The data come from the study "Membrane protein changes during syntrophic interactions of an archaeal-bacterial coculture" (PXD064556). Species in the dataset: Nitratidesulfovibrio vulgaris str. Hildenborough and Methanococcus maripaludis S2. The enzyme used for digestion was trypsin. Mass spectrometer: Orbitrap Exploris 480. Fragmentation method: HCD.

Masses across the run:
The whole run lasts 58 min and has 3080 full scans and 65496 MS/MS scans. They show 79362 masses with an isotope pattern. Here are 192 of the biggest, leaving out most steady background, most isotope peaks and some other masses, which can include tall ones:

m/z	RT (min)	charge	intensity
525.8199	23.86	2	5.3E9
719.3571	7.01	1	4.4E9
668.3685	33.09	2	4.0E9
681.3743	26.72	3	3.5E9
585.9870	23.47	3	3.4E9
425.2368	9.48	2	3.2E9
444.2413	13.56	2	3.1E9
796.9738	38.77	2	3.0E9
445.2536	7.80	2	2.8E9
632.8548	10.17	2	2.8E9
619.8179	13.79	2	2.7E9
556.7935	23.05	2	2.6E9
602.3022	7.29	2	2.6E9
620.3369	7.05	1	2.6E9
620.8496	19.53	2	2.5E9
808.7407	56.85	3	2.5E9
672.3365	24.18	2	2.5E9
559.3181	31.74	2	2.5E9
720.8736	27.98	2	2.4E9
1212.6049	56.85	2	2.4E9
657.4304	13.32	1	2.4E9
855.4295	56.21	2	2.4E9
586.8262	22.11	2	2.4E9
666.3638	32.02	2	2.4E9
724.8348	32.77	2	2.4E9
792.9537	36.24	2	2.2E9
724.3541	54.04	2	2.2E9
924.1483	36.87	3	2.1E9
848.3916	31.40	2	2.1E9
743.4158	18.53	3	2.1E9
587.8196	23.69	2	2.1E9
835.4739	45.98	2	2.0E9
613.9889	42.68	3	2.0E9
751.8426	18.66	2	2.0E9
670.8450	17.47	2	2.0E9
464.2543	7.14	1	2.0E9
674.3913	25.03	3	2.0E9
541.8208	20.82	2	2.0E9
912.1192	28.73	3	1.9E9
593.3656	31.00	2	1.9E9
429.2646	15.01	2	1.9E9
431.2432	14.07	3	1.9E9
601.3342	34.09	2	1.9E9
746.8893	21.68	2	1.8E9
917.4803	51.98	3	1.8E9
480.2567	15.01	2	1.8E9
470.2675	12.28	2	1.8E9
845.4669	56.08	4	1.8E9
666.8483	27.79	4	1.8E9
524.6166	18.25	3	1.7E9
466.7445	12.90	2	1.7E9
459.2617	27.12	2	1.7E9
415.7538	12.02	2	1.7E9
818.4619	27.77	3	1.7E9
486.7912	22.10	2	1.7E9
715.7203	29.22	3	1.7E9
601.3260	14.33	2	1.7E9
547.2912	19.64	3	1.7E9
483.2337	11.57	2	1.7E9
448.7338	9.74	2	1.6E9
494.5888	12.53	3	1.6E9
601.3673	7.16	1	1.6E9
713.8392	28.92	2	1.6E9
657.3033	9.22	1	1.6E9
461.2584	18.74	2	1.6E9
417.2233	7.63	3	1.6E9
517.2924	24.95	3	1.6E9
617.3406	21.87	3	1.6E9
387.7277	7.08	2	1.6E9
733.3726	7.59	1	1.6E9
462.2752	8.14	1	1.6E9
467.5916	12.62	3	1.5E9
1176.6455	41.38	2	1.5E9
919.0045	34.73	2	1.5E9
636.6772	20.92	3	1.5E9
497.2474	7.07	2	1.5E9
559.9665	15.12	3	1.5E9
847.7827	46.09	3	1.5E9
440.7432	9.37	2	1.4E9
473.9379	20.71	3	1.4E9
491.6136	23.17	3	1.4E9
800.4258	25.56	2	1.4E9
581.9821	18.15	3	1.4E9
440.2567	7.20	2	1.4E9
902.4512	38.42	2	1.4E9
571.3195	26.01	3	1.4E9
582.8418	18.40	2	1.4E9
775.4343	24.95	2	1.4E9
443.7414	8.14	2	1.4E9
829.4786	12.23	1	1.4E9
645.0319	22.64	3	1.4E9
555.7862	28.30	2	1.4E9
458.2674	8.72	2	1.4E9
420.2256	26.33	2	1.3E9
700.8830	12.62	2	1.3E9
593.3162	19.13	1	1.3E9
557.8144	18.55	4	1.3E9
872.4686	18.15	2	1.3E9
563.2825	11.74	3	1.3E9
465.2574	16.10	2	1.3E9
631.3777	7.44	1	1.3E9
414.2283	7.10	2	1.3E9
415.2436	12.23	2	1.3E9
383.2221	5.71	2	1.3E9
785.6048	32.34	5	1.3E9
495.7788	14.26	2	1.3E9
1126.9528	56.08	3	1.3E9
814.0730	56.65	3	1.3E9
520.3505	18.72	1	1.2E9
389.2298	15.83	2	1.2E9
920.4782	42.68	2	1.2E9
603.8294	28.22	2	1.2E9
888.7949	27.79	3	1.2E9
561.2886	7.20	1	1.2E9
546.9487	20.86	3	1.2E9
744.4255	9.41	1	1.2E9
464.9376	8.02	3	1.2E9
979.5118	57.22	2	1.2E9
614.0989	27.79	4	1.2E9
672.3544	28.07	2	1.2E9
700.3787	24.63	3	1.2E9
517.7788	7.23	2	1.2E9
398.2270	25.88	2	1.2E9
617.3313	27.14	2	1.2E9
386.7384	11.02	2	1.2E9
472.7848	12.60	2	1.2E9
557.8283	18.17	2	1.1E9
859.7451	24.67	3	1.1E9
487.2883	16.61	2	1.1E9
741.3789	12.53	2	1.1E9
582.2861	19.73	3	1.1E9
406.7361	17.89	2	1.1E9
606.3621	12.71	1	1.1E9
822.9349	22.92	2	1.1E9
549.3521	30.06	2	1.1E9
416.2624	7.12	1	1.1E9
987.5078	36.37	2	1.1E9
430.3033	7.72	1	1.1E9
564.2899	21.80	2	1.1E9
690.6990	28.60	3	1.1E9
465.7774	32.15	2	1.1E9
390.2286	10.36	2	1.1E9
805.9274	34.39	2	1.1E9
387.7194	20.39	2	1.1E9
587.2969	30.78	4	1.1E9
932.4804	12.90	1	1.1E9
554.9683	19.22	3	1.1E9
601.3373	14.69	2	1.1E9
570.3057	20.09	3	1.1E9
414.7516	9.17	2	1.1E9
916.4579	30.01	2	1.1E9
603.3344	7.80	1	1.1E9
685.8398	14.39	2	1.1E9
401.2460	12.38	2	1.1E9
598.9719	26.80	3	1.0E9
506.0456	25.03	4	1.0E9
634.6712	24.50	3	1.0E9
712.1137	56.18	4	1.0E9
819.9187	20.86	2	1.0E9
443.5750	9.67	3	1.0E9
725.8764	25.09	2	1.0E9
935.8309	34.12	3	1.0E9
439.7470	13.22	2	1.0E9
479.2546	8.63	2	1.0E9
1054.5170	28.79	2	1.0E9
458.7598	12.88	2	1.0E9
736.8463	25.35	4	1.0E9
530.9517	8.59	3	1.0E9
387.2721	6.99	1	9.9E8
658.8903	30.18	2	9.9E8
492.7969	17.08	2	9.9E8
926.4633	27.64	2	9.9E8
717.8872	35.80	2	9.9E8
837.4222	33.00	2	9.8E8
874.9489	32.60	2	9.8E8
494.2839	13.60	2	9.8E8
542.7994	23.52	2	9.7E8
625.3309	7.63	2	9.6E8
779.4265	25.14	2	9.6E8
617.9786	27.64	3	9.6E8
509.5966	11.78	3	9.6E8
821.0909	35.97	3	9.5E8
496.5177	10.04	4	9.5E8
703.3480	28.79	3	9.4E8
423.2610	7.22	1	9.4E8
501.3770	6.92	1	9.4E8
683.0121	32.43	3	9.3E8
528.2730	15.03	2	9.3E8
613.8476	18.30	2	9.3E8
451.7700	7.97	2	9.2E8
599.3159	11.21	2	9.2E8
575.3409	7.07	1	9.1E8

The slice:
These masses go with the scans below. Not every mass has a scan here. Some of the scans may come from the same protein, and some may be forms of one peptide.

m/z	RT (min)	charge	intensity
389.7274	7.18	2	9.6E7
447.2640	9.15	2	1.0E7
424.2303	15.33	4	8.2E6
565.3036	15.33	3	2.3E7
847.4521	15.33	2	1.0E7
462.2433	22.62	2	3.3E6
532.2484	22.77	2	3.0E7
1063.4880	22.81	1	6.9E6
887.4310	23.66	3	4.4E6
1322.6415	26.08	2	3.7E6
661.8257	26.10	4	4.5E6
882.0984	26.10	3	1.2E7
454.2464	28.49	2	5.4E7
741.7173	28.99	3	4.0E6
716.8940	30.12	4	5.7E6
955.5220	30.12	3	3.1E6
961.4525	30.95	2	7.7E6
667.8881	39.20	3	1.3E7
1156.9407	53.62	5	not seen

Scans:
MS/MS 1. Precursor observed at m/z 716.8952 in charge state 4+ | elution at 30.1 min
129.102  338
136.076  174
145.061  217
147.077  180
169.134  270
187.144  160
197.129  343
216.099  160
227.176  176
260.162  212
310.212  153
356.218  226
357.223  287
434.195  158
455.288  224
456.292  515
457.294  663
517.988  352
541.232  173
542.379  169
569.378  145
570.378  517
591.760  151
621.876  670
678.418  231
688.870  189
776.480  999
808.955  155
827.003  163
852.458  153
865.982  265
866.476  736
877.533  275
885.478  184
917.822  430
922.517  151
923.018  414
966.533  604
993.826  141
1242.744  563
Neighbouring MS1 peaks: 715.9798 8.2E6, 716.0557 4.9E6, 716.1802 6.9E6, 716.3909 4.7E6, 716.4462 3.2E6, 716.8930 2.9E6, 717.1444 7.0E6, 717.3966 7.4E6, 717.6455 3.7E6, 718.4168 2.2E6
Matched peaks:
1242.744 → y11
621.876 → y11++
678.418 → y12++
776.480 → y14++
517.988 → y14+++
827.003 → y15++
877.533 → y16++
852.458 → y22+++
885.478 → y23+++
917.822 → y24+++
310.212 → b3
129.102 → y1-H2O
Candidate peptides:
#1 IPVSMHEWMTTPVIPNKDKVLITSK (very likely)

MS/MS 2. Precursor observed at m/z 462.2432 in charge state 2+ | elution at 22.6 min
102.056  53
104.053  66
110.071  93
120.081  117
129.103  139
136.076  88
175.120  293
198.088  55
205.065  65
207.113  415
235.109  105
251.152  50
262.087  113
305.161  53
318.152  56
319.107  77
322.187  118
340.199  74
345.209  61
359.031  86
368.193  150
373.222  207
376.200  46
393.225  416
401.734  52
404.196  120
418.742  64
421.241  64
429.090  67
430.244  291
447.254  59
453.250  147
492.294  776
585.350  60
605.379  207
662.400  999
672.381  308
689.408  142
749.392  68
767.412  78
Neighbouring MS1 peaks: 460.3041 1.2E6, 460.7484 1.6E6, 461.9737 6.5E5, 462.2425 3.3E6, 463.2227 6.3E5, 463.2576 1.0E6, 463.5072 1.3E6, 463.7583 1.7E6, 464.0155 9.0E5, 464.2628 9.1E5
Matched peaks:
175.120 → y1
322.187 → y2
393.225 → y3
492.294 → y4
605.379 → y5
662.400 → y6
262.087 → b3
319.107 → b4
305.161 → y2-NH3
376.200 → y3-NH3
198.088 → b3-CH4SO
368.193 → b5-CH4SO
430.244 → prec-CH4SO++
205.065 → GM[Oxidation] internal
104.053 → immonium M
120.081 → immonium F
Candidate peptides:
#1 GGM[Oxidation]GLVAFR (near certain)

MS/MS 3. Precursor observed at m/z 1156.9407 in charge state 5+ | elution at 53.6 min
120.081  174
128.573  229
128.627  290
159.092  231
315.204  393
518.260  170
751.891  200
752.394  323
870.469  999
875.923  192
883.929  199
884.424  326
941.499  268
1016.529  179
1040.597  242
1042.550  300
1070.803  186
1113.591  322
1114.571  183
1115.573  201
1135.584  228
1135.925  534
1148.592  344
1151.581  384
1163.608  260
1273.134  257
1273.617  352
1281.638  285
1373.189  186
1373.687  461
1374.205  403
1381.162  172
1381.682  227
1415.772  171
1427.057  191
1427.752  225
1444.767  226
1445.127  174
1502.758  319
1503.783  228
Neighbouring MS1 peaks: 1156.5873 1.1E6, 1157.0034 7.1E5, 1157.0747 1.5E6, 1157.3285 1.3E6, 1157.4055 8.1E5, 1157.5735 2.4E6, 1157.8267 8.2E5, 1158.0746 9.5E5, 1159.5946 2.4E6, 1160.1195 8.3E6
Matched peaks: nothing assigned
Candidate peptides: no confident match

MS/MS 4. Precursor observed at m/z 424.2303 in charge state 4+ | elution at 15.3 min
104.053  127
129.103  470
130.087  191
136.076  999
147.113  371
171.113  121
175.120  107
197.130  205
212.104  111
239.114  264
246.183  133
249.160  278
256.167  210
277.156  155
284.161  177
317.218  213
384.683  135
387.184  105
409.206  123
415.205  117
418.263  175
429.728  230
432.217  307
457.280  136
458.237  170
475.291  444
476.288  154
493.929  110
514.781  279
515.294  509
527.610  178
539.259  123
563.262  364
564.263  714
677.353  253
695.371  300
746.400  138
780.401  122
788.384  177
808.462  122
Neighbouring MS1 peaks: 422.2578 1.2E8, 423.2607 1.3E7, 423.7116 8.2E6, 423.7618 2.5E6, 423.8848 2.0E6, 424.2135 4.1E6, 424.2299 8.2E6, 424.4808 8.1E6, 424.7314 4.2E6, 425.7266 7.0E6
Matched peaks:
147.113 → y1
246.183 → y2
317.218 → y3
418.263 → y4
475.291 → y5
695.371 → y7
808.462 → y8
493.929 → y14+++
527.610 → y15+++
129.103 → y1-H2O
130.087 → y1-NH3
457.280 → y5-H2O
677.353 → y7-H2O
197.130 → b2-H2O
136.076 → immonium Y
Candidate peptides:
#1 ITHADGKYLGYGTAVK (near certain)

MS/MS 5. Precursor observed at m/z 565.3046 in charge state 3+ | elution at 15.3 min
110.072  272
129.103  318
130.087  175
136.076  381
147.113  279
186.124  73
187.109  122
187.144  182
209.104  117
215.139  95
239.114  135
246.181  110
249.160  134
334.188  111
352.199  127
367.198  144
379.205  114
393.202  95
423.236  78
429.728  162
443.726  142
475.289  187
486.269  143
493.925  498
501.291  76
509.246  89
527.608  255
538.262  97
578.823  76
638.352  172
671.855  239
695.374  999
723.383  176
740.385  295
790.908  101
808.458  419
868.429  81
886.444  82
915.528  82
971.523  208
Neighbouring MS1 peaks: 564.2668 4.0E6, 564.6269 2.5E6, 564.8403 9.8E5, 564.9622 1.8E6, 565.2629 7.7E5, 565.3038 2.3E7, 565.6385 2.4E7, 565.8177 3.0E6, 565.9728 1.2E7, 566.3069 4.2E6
The same neutral mass as scan 4, at another charge and at about the same time. The peaks in common include scan 4's y1, y2, y5, y7, y8, y14+++ and y15+++.
Matched peaks:
147.113 → y1
246.181 → y2
475.289 → y5
638.352 → y6
695.374 → y7
808.458 → y8
971.523 → y9
486.269 → y9++
578.823 → y11++
671.855 → y13++
740.385 → y14++
493.925 → y14+++
790.908 → y15++
527.608 → y15+++
215.139 → b2
352.199 → b3
423.236 → b4
538.262 → b5
723.383 → b7
886.444 → b8
443.726 → b8++
129.103 → y1-H2O
130.087 → y1-NH3
334.188 → b3-H2O
868.429 → b8-H2O
187.144 → a2
186.124 → GK internal
209.104 → HA internal
239.114 → TH internal
110.072 → immonium H
136.076 → immonium Y
Candidate peptides:
#1 ITHADGKYLGYGTAVK (near certain)

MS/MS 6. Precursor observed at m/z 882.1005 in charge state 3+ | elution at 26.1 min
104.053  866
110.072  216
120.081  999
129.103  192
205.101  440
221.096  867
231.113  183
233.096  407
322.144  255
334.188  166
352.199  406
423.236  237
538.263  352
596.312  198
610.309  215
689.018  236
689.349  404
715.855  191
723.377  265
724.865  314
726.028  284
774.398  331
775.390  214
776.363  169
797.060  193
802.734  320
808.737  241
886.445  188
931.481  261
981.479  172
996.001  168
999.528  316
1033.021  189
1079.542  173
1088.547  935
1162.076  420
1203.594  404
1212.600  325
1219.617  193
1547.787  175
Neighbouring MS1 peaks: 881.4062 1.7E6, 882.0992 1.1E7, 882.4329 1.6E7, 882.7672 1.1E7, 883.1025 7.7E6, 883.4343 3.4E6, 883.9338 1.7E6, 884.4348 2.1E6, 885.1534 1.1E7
Compared with scan 5, the neutral mass is about 950.39 Da heavier. The peaks in common include that scan's b3, b4, b5, b7 and b8.
Matched peaks:
221.096 → y2
322.144 → y3
352.199 → b3
423.236 → b4
538.263 → b5
723.377 → b7
886.445 → b8
999.528 → b9
1219.617 → b11
610.309 → b11++
689.349 → b13++
724.865 → b14++
1547.787 → b15
774.398 → b15++
931.481 → b18++
996.001 → b19++
1088.547 → b21++
1162.076 → b22++
1212.600 → b23++
334.188 → b3-H2O
715.855 → b14-H2O++
1079.542 → b21-H2O++
1203.594 → b23-H2O++
205.101 → TM-CO internal
233.096 → TM internal
104.053 → immonium M
110.072 → immonium H
120.081 → immonium F
Candidate peptides:
#1 ITHADGKYLGYGTAVKADEGQFTMA (near certain)

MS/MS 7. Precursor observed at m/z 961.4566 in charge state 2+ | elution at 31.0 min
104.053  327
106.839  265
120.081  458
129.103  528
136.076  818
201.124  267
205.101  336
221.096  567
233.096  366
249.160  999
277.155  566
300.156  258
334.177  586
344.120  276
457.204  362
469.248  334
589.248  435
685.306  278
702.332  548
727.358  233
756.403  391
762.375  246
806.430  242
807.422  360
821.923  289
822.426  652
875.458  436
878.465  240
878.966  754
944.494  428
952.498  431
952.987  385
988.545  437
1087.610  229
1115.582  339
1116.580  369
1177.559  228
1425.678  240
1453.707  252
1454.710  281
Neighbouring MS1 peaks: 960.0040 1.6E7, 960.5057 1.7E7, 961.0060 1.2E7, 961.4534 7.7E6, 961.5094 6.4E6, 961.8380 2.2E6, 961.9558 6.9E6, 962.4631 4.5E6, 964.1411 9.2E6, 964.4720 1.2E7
Matched peaks:
221.096 → y2
1425.678 → y14
277.155 → b2
334.177 → b3
1453.707 → b14
727.358 → b14++
249.160 → a2
104.053 → immonium M
120.081 → immonium F
136.076 → immonium Y
1454.710 → b14 isotope
Candidate peptides:
#1 YLGYGTAVKADEGQFTMA (very likely)

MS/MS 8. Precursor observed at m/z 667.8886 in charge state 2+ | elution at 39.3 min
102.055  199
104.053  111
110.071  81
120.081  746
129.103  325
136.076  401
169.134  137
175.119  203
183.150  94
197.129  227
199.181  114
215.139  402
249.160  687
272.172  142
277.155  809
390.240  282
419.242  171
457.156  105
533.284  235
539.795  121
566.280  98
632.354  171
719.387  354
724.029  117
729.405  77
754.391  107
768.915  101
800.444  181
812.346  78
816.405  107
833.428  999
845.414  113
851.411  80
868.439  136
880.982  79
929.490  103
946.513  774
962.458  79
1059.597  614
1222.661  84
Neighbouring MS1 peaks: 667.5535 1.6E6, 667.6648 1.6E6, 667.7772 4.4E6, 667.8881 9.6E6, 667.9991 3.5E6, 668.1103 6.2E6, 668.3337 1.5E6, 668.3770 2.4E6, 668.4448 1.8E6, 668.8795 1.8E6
Matched peaks: nothing assigned
Candidate peptides: unknown

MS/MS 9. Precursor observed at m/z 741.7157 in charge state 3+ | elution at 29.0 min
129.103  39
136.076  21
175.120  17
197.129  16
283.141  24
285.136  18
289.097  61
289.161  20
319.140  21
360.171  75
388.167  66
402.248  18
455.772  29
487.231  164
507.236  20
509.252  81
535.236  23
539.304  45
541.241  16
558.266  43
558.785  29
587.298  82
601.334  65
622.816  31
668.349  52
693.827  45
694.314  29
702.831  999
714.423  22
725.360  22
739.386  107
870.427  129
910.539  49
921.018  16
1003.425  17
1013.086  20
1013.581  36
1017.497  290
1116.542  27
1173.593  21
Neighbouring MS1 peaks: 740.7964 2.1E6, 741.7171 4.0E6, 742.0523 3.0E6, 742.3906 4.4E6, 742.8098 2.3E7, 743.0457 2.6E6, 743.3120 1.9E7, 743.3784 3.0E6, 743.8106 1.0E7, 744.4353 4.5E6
Matched peaks:
601.334 → y5
714.423 → y6
910.539 → y8
455.772 → y8++
129.103 → y1-H2O
Candidate peptides:
#1 IPVSMHEWMTTPVIPNKDK (toss-up)

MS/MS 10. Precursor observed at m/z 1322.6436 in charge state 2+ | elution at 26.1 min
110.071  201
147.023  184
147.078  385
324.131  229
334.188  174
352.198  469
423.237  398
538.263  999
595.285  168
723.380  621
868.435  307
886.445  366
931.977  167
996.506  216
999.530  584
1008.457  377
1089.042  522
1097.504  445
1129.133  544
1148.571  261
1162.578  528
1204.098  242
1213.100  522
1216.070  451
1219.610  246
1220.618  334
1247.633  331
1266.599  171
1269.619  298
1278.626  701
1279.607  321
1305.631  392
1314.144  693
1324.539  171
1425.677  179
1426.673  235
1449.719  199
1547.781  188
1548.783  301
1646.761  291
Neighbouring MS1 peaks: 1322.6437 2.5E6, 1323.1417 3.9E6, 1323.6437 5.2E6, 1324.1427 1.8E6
The same neutral mass as scan 6, at another charge and at about the same time. Recurring here: scan 6's b3, b4, b5, b7, b8, b9, b11 and b15.
Matched peaks:
1097.504 → y10
1425.677 → y14
352.198 → b3
423.237 → b4
538.263 → b5
595.285 → b6
723.380 → b7
886.445 → b8
999.530 → b9
1219.610 → b11
1547.781 → b15
334.188 → b3-H2O
868.435 → b8-H2O
1204.098 → b23-NH3++
1269.619 → b24-NH3++
1314.144 → prec-NH3++
324.131 → HAD internal
110.071 → immonium H
1220.618 → b11 isotope
1426.673 → y14 isotope
1548.783 → b15 isotope
Candidate peptides:
#1 ITHADGKYLGYGTAVKADEGQFTMA (very likely)

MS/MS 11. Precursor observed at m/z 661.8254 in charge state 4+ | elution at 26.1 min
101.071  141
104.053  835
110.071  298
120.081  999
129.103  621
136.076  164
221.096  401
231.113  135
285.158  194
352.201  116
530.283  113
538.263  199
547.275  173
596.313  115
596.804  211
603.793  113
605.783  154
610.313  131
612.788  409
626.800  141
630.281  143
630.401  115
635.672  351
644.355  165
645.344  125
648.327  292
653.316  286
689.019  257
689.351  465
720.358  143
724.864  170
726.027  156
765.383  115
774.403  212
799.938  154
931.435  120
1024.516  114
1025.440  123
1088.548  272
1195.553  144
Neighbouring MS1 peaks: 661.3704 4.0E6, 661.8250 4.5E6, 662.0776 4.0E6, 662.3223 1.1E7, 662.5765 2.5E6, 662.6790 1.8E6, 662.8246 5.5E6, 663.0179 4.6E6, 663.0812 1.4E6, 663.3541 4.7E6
The same neutral mass as scan 6, in a different charge state and at about the same time. The peaks in common include that scan's b3, b5, b11++, b13++, b14++, b15++, b21++ and y2.
Matched peaks:
221.096 → y2
352.201 → b3
538.263 → b5
610.313 → b11++
689.351 → b13++
724.864 → b14++
774.403 → b15++
1024.516 → b20++
1088.548 → b21++
726.027 → b21+++
765.383 → b15-H2O++
101.071 → immonium Q
104.053 → immonium M
110.071 → immonium H
120.081 → immonium F
136.076 → immonium Y
Candidate peptides:
#1 ITHADGKYLGYGTAVKADEGQFTMA (very likely)

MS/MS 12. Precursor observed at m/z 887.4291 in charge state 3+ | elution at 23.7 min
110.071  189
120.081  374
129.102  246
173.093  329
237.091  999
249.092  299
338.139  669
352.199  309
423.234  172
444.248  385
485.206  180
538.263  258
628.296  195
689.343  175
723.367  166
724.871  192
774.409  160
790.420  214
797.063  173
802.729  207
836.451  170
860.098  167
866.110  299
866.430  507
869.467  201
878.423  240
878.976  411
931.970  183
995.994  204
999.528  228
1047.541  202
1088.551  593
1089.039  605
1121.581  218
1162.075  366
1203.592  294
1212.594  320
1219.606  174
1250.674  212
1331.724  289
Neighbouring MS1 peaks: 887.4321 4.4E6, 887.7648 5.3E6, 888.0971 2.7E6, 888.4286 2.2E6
Relative to scan 6, the neutral mass is about 15.99 Da heavier. Recurring here: that scan's b11, b13++, b14++, b15++, b19++, b21++, b22++ and b23++. Moved by the same mass: that scan's y3 to 338.139.
Matched peaks:
237.091 → y2
338.139 → y3
485.206 → y4
352.199 → b3
423.234 → b4
538.263 → b5
723.367 → b7
999.528 → b9
1219.606 → b11
689.343 → b13++
724.871 → b14++
774.409 → b15++
995.994 → b19++
1088.551 → b21++
1162.075 → b22++
1212.594 → b23++
173.093 → y2-CH4SO
1203.592 → b23-H2O++
249.092 → TM[Oxidation] internal
110.071 → immonium H
120.081 → immonium F
Candidate peptides:
#1 ITHADGKYLGYGTAVKADEGQFTM[Oxidation]A (near certain)

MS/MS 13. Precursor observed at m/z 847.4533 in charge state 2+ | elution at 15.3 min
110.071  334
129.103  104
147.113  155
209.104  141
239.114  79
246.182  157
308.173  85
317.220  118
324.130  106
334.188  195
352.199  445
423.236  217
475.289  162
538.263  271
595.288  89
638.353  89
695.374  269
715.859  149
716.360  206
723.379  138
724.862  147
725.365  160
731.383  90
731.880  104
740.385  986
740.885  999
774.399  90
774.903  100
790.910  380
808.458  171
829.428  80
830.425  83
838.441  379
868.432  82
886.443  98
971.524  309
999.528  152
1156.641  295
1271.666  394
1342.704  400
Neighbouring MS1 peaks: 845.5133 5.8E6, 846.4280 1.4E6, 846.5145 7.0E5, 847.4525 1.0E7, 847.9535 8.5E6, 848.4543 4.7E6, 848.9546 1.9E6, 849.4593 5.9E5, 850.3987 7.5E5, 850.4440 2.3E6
The same neutral mass as scan 4, at another charge and at about the same time. Recurring here: that scan's y1, y2, y3, y5, y7 and y8.
Matched peaks:
147.113 → y1
246.182 → y2
317.220 → y3
475.289 → y5
638.353 → y6
695.374 → y7
808.458 → y8
971.524 → y9
1156.641 → y11
1271.666 → y12
1342.704 → y13
740.385 → y14++
790.910 → y15++
352.199 → b3
423.236 → b4
538.263 → b5
595.288 → b6
723.379 → b7
886.443 → b8
999.528 → b9
724.862 → b14++
774.399 → b15++
129.103 → y1-H2O
731.383 → y14-H2O++
334.188 → b3-H2O
868.432 → b8-H2O
715.859 → b14-H2O++
838.441 → prec-H2O++
209.104 → HA internal
239.114 → TH internal
324.130 → HAD internal
110.071 → immonium H
716.360 → b14-H2O++ isotope
725.365 → b14++ isotope
731.880 → y14-H2O++ isotope
740.885 → y14++ isotope
774.903 → b15++ isotope
Candidate peptides:
#1 ITHADGKYLGYGTAVK (near certain)

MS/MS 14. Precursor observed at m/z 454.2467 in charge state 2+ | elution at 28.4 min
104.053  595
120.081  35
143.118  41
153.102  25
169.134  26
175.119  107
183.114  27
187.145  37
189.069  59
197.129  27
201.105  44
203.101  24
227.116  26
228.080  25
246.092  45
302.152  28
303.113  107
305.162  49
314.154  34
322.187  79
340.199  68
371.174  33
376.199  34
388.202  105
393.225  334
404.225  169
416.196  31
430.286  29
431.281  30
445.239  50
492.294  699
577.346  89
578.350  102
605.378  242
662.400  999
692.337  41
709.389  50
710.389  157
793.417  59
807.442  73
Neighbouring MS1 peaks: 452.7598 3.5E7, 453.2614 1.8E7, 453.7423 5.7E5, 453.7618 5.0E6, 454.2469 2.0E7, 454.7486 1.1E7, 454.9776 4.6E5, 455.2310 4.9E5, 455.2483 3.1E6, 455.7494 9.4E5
Relative to scan 2, this peptide measures about 15.99 Da lighter. Shared peaks include that scan's y1, y2, y3, y4, y5 and y6. Moved by the same mass: that scan's b3 to 246.092, b4 to 303.113.
Matched peaks:
175.119 → y1
322.187 → y2
393.225 → y3
492.294 → y4
605.378 → y5
662.400 → y6
246.092 → b3
303.113 → b4
416.196 → b5
305.162 → y2-NH3
376.199 → y3-NH3
228.080 → b3-H2O
388.202 → a5
445.239 → prec-H2O++
189.069 → GM internal
302.152 → MGL internal
104.053 → immonium M
120.081 → immonium F
Candidate peptides:
#1 GGMGLVAFR (near certain)

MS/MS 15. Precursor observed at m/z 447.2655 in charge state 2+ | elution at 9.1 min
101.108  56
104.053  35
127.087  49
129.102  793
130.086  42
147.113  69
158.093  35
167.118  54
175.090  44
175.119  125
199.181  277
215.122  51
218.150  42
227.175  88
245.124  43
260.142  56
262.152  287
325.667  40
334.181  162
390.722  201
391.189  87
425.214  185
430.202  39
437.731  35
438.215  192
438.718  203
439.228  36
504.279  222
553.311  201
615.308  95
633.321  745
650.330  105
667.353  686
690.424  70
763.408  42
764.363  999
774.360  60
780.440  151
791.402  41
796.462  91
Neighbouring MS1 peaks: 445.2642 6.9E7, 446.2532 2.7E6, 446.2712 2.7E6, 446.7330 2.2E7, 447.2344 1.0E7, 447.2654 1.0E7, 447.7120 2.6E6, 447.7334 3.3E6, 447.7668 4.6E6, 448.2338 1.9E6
Matched peaks:
175.119 → y1
262.152 → y2
425.214 → y3
553.311 → y4
667.353 → y5
334.181 → y5++
780.440 → y6
390.722 → y6++
227.175 → b2
158.093 → y1-NH3
245.124 → y2-NH3
650.330 → y5-NH3
325.667 → y5-NH3++
763.408 → y6-NH3
199.181 → a2
101.108 → immonium K
Candidate peptides:
#1 LLNKYSR (near certain)

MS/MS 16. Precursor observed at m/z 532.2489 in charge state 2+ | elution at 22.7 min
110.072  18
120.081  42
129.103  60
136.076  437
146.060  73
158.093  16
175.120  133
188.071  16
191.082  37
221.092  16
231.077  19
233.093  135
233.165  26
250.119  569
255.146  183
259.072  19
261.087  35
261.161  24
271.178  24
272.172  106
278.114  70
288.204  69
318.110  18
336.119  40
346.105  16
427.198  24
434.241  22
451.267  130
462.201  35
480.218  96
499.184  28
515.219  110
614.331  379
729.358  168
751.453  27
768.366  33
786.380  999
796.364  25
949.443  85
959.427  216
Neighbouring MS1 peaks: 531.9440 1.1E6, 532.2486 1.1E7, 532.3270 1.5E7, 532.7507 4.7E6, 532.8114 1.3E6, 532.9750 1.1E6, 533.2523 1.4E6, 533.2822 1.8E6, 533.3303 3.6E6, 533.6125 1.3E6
Matched peaks:
175.120 → y1
288.204 → y2
451.267 → y3
614.331 → y4
729.358 → y5
786.380 → y6
949.443 → y7
278.114 → b2
158.093 → y1-NH3
271.178 → y2-NH3
434.241 → y3-NH3
768.366 → y6-H2O
261.087 → b2-NH3
318.110 → b3-NH3
250.119 → a2
221.092 → YG internal
336.119 → YGD internal
499.184 → YGDY internal
136.076 → immonium Y
Candidate peptides:
#1 NYGDYYIR (near certain)

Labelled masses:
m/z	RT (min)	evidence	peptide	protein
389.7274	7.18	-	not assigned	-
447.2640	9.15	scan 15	LLNKYSR	Phytoene dehydrogenase-like protein (Q6M0X2)
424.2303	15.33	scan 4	ITHADGKYLGYGTAVK	Selenium-binding protein (Q6LXP7)
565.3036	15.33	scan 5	ITHADGKYLGYGTAVK	Selenium-binding protein (Q6LXP7)
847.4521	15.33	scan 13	ITHADGKYLGYGTAVK	Selenium-binding protein (Q6LXP7)
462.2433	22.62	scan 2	GGM[Oxidation]GLVAFR	Selenium-binding protein (Q6LXP7)
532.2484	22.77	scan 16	NYGDYYIR	Phytoene dehydrogenase-like protein (Q6M0X2)
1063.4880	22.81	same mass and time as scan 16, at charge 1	NYGDYYIR	Phytoene dehydrogenase-like protein (Q6M0X2)
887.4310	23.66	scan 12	ITHADGKYLGYGTAVKADEGQFTM[Oxidation]A	Selenium-binding protein (Q6LXP7)
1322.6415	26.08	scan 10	ITHADGKYLGYGTAVKADEGQFTMA	Selenium-binding protein (Q6LXP7)
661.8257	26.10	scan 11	ITHADGKYLGYGTAVKADEGQFTMA	Selenium-binding protein (Q6LXP7)
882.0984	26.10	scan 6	ITHADGKYLGYGTAVKADEGQFTMA	Selenium-binding protein (Q6LXP7)
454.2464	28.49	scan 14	GGMGLVAFR	Selenium-binding protein (Q6LXP7)
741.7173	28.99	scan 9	IPVSMHEWMTTPVIPNKDK (uncertain)	Phytoene dehydrogenase-like protein (Q6M0X2), if the peptide is right
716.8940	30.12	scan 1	IPVSMHEWMTTPVIPNKDKVLITSK	Phytoene dehydrogenase-like protein (Q6M0X2)
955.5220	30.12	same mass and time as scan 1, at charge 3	IPVSMHEWMTTPVIPNKDKVLITSK	Phytoene dehydrogenase-like protein (Q6M0X2)
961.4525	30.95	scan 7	YLGYGTAVKADEGQFTMA	Selenium-binding protein (Q6LXP7)
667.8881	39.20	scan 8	not assigned	-
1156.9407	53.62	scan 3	not assigned	-

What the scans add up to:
- Scans 1, 15 and 16: 3 peptides of Phytoene dehydrogenase-like protein (MMP0146, Q6M0X2). These scans cover residues 67-73, 80-87 and 94-118 of its 468 residues. Scan 9 may belong here too.
- Scans 2, 4, 5, 6, 7, 10, 11, 12, 13 and 14: 4 peptides of Selenium-binding protein (MMP1302, Q6LXP7). These scans cover residues 48-81 of its 81 residues.